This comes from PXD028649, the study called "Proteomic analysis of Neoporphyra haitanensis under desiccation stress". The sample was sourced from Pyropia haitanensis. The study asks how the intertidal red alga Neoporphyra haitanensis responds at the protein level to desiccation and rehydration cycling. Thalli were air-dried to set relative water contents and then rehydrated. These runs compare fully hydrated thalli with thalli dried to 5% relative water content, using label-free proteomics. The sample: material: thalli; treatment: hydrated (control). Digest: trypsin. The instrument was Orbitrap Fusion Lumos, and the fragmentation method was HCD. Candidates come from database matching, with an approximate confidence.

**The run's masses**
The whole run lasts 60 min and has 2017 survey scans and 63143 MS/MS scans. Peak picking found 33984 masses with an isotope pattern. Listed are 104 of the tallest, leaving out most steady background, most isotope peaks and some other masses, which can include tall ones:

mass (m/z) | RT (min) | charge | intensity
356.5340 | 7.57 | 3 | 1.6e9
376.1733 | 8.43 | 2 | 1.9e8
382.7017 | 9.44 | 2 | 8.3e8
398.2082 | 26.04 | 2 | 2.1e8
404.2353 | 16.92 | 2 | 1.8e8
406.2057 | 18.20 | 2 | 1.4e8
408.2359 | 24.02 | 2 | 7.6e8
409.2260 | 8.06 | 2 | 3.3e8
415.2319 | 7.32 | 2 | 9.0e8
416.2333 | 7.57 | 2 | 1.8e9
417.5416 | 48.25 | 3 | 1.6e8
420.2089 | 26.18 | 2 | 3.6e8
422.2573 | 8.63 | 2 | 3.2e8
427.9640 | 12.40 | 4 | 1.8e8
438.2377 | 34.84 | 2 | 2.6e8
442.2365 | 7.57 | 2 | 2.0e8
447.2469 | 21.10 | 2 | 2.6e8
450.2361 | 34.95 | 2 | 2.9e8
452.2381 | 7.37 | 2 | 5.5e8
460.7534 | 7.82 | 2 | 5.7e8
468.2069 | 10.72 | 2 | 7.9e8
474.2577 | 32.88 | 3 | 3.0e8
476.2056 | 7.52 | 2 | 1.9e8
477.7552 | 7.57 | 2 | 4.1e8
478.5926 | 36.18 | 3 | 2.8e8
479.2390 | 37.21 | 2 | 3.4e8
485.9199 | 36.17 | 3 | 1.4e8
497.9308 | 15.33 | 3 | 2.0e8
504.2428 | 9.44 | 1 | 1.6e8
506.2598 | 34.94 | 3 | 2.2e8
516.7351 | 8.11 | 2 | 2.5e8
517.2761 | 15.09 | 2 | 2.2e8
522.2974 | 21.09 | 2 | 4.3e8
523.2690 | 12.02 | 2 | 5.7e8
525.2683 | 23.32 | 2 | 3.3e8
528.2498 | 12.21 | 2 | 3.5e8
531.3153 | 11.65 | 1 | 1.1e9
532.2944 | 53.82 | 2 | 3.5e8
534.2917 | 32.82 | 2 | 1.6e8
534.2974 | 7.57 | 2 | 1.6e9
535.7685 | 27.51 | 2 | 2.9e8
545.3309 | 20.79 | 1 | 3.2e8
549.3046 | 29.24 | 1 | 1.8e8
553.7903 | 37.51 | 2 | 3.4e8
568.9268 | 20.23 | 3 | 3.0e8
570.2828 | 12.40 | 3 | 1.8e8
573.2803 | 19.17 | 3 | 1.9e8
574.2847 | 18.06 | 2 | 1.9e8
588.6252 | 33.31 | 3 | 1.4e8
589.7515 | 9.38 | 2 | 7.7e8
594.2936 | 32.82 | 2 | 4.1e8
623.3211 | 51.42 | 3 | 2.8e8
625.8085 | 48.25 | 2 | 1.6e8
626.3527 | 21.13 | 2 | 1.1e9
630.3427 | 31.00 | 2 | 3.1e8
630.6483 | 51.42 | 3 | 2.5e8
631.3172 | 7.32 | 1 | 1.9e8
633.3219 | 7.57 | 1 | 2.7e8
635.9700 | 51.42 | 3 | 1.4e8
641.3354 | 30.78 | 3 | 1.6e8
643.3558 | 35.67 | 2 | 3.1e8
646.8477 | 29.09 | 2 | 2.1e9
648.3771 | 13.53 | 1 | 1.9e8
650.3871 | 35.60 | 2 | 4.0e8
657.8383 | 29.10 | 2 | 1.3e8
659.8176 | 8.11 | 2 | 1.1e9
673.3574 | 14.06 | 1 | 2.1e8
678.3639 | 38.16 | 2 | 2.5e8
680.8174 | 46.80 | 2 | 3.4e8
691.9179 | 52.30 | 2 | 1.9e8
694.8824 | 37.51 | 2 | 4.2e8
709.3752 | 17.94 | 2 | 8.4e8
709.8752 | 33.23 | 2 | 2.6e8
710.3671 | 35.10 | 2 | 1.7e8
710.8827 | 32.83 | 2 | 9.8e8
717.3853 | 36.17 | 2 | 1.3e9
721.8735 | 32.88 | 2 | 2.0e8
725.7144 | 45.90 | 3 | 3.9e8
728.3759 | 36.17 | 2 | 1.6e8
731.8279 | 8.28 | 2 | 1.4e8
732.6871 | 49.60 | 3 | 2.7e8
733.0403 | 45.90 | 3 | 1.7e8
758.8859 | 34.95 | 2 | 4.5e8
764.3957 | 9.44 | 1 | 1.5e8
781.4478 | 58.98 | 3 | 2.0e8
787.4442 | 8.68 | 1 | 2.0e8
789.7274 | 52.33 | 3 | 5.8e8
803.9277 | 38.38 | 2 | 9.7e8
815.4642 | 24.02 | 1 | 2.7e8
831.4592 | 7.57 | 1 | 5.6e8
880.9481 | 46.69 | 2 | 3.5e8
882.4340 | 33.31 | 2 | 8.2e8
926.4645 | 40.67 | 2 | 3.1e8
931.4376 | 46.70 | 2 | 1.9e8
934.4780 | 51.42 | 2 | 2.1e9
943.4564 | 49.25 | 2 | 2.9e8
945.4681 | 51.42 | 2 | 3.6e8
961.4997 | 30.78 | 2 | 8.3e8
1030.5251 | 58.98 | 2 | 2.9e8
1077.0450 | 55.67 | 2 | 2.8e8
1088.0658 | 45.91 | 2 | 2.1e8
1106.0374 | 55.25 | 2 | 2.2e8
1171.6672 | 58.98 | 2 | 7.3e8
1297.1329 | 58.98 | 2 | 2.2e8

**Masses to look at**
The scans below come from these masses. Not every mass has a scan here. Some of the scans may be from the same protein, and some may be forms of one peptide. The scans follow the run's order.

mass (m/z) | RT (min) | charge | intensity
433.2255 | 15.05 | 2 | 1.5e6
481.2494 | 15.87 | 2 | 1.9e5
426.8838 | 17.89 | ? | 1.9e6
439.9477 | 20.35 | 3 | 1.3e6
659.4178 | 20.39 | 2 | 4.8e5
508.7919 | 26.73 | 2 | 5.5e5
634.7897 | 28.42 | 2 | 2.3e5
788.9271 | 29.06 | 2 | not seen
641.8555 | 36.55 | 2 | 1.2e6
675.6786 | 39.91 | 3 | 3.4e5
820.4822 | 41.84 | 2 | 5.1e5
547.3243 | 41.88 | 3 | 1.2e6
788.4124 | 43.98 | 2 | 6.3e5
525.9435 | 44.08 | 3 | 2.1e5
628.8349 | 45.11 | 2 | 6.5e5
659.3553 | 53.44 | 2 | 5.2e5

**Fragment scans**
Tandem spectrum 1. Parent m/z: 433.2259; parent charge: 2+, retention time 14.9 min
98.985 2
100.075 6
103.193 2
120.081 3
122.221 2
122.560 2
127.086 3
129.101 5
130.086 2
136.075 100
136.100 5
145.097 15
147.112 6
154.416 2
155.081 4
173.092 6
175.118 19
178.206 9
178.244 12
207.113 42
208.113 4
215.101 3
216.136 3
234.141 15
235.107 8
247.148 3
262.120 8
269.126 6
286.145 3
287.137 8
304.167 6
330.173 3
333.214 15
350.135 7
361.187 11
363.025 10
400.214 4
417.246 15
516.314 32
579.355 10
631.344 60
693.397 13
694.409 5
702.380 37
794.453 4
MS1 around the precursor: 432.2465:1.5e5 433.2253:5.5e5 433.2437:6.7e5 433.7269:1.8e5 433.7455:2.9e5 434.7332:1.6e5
Ions assigned: y1 +R (175.12), y2 +E (304.17), y3 +I (417.25), y4 +V (516.31), y5 +D (631.34), y6 +A (702.38), b2 +YA (235.11), b3 +D (350.14), y2-H2O (286.15), y2-NH3 (287.14), y3-NH3 (400.21), a2 (207.11), internal-DV (215.10), immonium Y (136.08)
Call: YADVIER
How sure: 0.99
Source protein: Uncharacterized protein (I4F81_008171, A0ACC3C641, Pyropia yezoensis)

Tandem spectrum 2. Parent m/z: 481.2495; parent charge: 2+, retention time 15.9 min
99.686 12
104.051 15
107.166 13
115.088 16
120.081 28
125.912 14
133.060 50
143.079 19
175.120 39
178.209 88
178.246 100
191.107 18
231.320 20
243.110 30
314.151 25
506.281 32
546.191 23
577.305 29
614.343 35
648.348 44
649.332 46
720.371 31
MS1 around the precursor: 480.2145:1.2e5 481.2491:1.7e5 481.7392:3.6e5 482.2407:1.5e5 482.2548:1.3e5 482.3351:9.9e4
Ions assigned: y1 +R (175.12), y4 +MSL (506.28), y5 +A (577.31), y6 +A (648.35), b3 +GAN (243.11), b4 +A (314.15), immonium M (104.05)
Call: GANAAAMSLR
How sure: 0.90
Source protein: Uncharacterized protein (I4F81_006861, A0ACC3C365, Pyropia yezoensis)

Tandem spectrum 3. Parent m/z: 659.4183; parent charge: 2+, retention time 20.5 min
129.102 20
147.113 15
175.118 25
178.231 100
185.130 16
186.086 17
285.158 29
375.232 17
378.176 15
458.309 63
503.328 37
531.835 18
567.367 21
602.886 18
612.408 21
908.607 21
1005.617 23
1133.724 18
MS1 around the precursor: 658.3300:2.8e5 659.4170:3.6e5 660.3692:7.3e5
Ions assigned: y1 +K (147.11), y6 (612.41), y9 +PAK (908.61), y10^2 +P (503.33), y11^2 +G (531.84), y12 +A (1133.72), y12^2 (567.37), y13^2 +A (602.89), b2 +LA (185.13), y1-H2O (129.10)
Call: LAAGPPAKPVGLVK
How sure: 0.99
Source protein: Uncharacterized protein (I4F81_006970, A0ACC3C2P7, Pyropia yezoensis)

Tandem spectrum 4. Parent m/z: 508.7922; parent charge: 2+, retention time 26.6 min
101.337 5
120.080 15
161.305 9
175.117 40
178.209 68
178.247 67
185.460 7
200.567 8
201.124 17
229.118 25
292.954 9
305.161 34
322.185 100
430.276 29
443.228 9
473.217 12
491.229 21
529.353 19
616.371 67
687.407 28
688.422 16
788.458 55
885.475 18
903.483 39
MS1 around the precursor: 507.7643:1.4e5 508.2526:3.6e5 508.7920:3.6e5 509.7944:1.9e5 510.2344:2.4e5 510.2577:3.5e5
Ions assigned: y1 +R (175.12), y4 +AAL (430.28), y5 +V (529.35), y6 +S (616.37), y7 +A (687.41), y8 +T (788.46), y9 +D (903.48), b2 +LD (229.12), y9-H2O (885.48), a2 (201.12)
Call: LDTASVAALR
How sure: 0.99
Source protein: Uncharacterized protein (I4F81_012246, A0ACC3CIK8, Pyropia yezoensis)

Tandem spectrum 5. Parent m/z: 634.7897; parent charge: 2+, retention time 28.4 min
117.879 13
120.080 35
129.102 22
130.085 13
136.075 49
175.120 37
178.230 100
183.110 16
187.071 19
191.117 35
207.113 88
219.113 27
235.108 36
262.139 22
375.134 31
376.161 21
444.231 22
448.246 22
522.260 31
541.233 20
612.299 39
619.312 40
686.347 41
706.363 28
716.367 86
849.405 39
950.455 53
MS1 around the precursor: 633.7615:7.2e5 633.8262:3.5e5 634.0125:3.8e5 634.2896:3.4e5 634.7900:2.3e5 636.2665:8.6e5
Ions assigned: y2 +DK (262.14), y4 +PY (522.26), y5 +P (619.31), y6 +P (716.37), b2 +SF (235.11), y1-H2O (129.10), y1-NH3 (130.09), a2 (207.11), internal-EG (187.07), immonium F (120.08), immonium Y (136.08)
Call: SFEGMPPPYDK via the M+1 peak
How sure: 0.99
Source protein: Uncharacterized protein (I4F81_008171, A0ACC3C641, Pyropia yezoensis)

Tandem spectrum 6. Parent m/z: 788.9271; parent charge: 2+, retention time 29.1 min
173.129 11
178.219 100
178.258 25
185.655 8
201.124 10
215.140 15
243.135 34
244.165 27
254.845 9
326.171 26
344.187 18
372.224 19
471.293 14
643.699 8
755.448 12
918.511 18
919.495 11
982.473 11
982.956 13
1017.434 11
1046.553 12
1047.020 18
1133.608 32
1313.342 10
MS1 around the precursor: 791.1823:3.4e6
Ions assigned: y2 +PK (244.17), y4 +GA (372.22), y5 +V (471.29), y8 +NAV (755.45), y9 +Y (918.51), y10 +Q (1046.55), y11 +S (1133.61), b2 +LE (243.14), b3 +T (344.19), b3-H2O (326.17), a2 (215.14), internal-TV-CO (173.13), internal-TV (201.12)
Call: LETVSQYNAVVGAPK via the M+1 peak
How sure: 0.99
Source protein: Uncharacterized protein (I4F81_012246, A0ACC3CIK8, Pyropia yezoensis)

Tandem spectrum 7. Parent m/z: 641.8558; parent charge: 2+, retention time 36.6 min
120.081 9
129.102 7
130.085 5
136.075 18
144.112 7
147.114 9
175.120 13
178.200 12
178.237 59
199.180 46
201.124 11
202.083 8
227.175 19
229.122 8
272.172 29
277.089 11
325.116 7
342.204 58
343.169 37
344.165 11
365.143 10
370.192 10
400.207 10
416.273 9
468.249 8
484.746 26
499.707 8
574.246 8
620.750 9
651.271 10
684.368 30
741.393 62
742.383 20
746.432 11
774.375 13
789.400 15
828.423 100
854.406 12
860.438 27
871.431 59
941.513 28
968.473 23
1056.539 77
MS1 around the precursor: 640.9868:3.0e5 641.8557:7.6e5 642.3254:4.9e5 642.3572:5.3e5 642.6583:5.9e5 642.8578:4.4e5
Ions assigned: y1 +R (175.12), y2 +P (272.17), y6 (684.37), y7 +G (741.39), y8 +S (828.42), y9 +L (941.51), y10 +D (1056.54), b2 +LL (227.18), b3 +D (342.20), a2 (199.18), internal-LS (201.12)
Call: LLDLSGPSVEPR
How sure: 0.99
Source protein: Uncharacterized protein (I4F81_001047, A0ACC3BKV2, Pyropia yezoensis)

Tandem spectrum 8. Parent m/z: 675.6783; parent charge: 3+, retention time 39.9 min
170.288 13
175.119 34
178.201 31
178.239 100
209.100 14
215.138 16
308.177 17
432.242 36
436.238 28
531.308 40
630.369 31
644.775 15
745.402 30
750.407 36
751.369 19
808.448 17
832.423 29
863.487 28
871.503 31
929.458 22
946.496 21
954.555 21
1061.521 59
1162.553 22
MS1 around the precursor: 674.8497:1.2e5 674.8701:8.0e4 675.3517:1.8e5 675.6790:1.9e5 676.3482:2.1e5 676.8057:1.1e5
Ions assigned: y1 +R (175.12), y3 +WA (432.24), y4 +V (531.31), y5 +V (630.37), y6 +D (745.40), y7 +S (832.42), y9 +DN (1061.52), y10 +T (1162.55), b2 +AH (209.10), b3 +V (308.18), b4 +Q (436.24), b7 +LSN (750.41), b8 +L (863.49), y8-NH3 (929.46), b9-H2O (946.50), internal-LT (215.14)
Call: AHVQLSNLTDNSDVVWAR
How sure: 0.99
Source protein: Uncharacterized protein (I4F81_012246, A0ACC3CIK8, Pyropia yezoensis)

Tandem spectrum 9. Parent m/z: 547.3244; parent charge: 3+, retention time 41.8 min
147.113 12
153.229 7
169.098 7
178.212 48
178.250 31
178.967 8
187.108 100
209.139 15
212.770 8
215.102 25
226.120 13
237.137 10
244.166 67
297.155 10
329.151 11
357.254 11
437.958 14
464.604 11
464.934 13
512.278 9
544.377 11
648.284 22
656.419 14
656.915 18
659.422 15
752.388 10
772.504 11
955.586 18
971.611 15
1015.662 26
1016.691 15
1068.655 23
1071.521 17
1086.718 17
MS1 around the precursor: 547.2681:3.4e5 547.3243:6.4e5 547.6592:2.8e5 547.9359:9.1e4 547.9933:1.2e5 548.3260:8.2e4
Ions assigned: y1 +K (147.11), y2 +P (244.17), y3 +I (357.25), y9 (1015.66), y10 +A (1086.72), y12^2 +PQ (656.42), b2 +DV (215.10), b3 +N (329.15), a2 (187.11), internal-AP (169.10), internal-PQ (226.12), internal-VH (237.14)
Call: DVNPQAPVHILVIPK
How sure: 0.99
Source protein: Uncharacterized protein (I4F81_010981, A0ACC3CEH5, Pyropia yezoensis)

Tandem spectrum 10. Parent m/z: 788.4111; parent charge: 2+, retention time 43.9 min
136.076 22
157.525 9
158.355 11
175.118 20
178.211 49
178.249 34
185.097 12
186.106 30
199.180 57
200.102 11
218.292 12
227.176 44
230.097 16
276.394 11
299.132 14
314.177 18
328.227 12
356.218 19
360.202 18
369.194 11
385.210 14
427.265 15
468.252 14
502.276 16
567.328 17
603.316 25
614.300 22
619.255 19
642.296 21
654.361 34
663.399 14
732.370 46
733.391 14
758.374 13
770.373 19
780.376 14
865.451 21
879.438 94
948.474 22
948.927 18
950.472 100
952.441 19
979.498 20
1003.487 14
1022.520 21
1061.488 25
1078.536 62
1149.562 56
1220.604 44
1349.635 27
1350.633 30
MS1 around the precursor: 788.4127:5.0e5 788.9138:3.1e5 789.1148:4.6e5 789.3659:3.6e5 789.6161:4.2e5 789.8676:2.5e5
Ions assigned: y1 +R (175.12), y4 +GGA (360.20), y6 +AA (502.28), y7 +T (603.32), y8 +E (732.37), y9 +F (879.44), y10 +A (950.47), y11 +Q (1078.54), y12 +A (1149.56), y13 +A (1220.60), y14 +E (1349.64), b2 +LL (227.18), b3 +E (356.22), y11-NH3 (1061.49), a2 (199.18), a3 (328.23), internal-AQ (200.10), internal-LEAA (385.21), y14 M+1 (1350.63)
Call: LLEAAQAFETAAGGAR
How sure: 0.99
Source protein: Uncharacterized protein (I4F81_012246, A0ACC3CIK8, Pyropia yezoensis)

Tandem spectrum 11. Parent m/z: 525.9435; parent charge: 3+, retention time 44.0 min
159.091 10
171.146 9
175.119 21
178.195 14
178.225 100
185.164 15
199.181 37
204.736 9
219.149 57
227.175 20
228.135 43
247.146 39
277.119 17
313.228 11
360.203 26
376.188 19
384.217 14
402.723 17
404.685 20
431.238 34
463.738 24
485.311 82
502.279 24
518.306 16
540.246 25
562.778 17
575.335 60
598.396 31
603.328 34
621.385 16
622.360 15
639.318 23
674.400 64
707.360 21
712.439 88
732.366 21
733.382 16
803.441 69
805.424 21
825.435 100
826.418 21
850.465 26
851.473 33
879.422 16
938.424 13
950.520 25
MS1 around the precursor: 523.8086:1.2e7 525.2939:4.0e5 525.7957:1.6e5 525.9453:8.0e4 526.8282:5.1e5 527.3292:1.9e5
Same neutral mass as scan 10, at another charge and at about the same time. Shared peaks include scan 10's b2, y1, y4, y6, y7, y8 and y9.
Ions assigned: y1 +R (175.12), y4 +GGA (360.20), y5 +A (431.24), y6 +A (502.28), y7 +T (603.33), y8 +E (732.37), y9 +F (879.42), b2 +LL (227.18), a2 (199.18)
Call: LLEAAQAFETAAGGAR
How sure: 0.99
Source protein: Uncharacterized protein (I4F81_012246, A0ACC3CIK8, Pyropia yezoensis)
Apparently also in the isolation window: VFEVGPVFR, charge 2, m/z 525.29; its peaks: b2 (247.15), b3 (376.19), y5 (575.34), y6 (674.40), y7 (803.44)

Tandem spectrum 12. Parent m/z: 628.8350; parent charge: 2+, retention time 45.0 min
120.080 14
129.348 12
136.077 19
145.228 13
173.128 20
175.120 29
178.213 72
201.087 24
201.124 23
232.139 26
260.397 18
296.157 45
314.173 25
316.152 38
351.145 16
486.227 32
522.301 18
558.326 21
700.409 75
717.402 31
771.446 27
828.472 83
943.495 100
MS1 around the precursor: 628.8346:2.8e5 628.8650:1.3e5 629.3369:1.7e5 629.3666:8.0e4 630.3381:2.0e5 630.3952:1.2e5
Ions assigned: y1 +R (175.12), y2 +G (232.14), y5 +NLV (558.33), y7 +AA (700.41), y8 +A (771.45), y9 +G (828.47), y10 +D (943.50), b2 +[Acetyl]-AS (201.09), b3 +L (314.17), b5 +DG (486.23), b3-H2O (296.16), internal-SL-CO (173.13), internal-SL (201.12), internal-SLD (316.15)
Call: [Acetyl]-ASLDGAAANLVGR
How sure: 0.99
Source protein: Uncharacterized protein (I4F81_012246, A0ACC3CIK8, Pyropia yezoensis)

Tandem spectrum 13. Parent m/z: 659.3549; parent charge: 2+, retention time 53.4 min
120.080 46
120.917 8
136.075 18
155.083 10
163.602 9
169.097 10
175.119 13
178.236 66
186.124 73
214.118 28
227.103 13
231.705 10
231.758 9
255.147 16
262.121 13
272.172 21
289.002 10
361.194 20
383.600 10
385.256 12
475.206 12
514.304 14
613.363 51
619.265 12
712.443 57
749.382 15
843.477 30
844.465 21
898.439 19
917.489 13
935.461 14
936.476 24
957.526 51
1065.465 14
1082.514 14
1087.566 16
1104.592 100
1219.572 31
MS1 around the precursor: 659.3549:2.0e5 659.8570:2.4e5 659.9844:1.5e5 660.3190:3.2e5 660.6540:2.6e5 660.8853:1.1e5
Ions assigned: y1 +R (175.12), y2 +P (272.17), y3 +I (385.26), y4 +E (514.30), y5 +V (613.36), y6 +V (712.44), y7 +M (843.48), y8 +N (957.53), y9 +F (1104.59), b2 +NV (214.12), b3 +F (361.19), y2-NH3 (255.15), y9-NH3 (1087.57), a2 (186.12), internal-FN (262.12), immonium F (120.08)
Call: NVFNMVVEIPR
How sure: 0.99
Source protein: Uncharacterized protein (I4F81_006861, A0ACC3C365, Pyropia yezoensis)

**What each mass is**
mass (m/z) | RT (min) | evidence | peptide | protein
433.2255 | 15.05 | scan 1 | YADVIER | Uncharacterized protein (A0ACC3C641)
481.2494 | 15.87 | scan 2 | GANAAAMSLR | Uncharacterized protein (A0ACC3C365)
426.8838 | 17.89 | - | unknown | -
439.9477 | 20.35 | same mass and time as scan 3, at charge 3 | LAAGPPAKPVGLVK | Uncharacterized protein (A0ACC3C2P7)
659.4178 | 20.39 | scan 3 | LAAGPPAKPVGLVK | Uncharacterized protein (A0ACC3C2P7)
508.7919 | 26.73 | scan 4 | LDTASVAALR | Uncharacterized protein (A0ACC3CIK8)
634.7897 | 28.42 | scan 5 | SFEGMPPPYDK via the M+1 peak | Uncharacterized protein (A0ACC3C641)
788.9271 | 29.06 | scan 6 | LETVSQYNAVVGAPK via the M+1 peak | Uncharacterized protein (A0ACC3CIK8)
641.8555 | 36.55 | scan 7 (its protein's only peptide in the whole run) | LLDLSGPSVEPR | Uncharacterized protein (A0ACC3BKV2) (rests on one peptide)
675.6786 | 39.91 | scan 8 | AHVQLSNLTDNSDVVWAR | Uncharacterized protein (A0ACC3CIK8)
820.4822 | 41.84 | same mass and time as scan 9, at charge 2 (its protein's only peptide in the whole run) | DVNPQAPVHILVIPK | Uncharacterized protein (A0ACC3CEH5) (rests on one peptide)
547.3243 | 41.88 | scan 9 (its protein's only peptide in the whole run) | DVNPQAPVHILVIPK | Uncharacterized protein (A0ACC3CEH5) (rests on one peptide)
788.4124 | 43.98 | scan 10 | LLEAAQAFETAAGGAR | Uncharacterized protein (A0ACC3CIK8)
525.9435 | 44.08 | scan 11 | LLEAAQAFETAAGGAR | Uncharacterized protein (A0ACC3CIK8)
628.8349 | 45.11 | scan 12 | [Acetyl]-ASLDGAAANLVGR | Uncharacterized protein (A0ACC3CIK8)
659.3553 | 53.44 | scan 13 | NVFNMVVEIPR | Uncharacterized protein (A0ACC3C365)

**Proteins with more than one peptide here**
- Scans 1 and 5: 2 peptides of Uncharacterized protein (I4F81_008171, A0ACC3C641, Pyropia yezoensis). These scans cover residues 101-111 and 146-152 of its 196 residues.
- Scans 2 and 13: 2 peptides of Uncharacterized protein (I4F81_006861, A0ACC3C365, Pyropia yezoensis). These scans cover residues 59-69 and 295-304 of its 660 residues.
- Scans 4, 6, 8, 10, 11 and 12: 5 peptides of Uncharacterized protein (I4F81_012246, A0ACC3CIK8, Pyropia yezoensis). These scans cover residues 2-14, 26-69 and 210-224 of its 730 residues.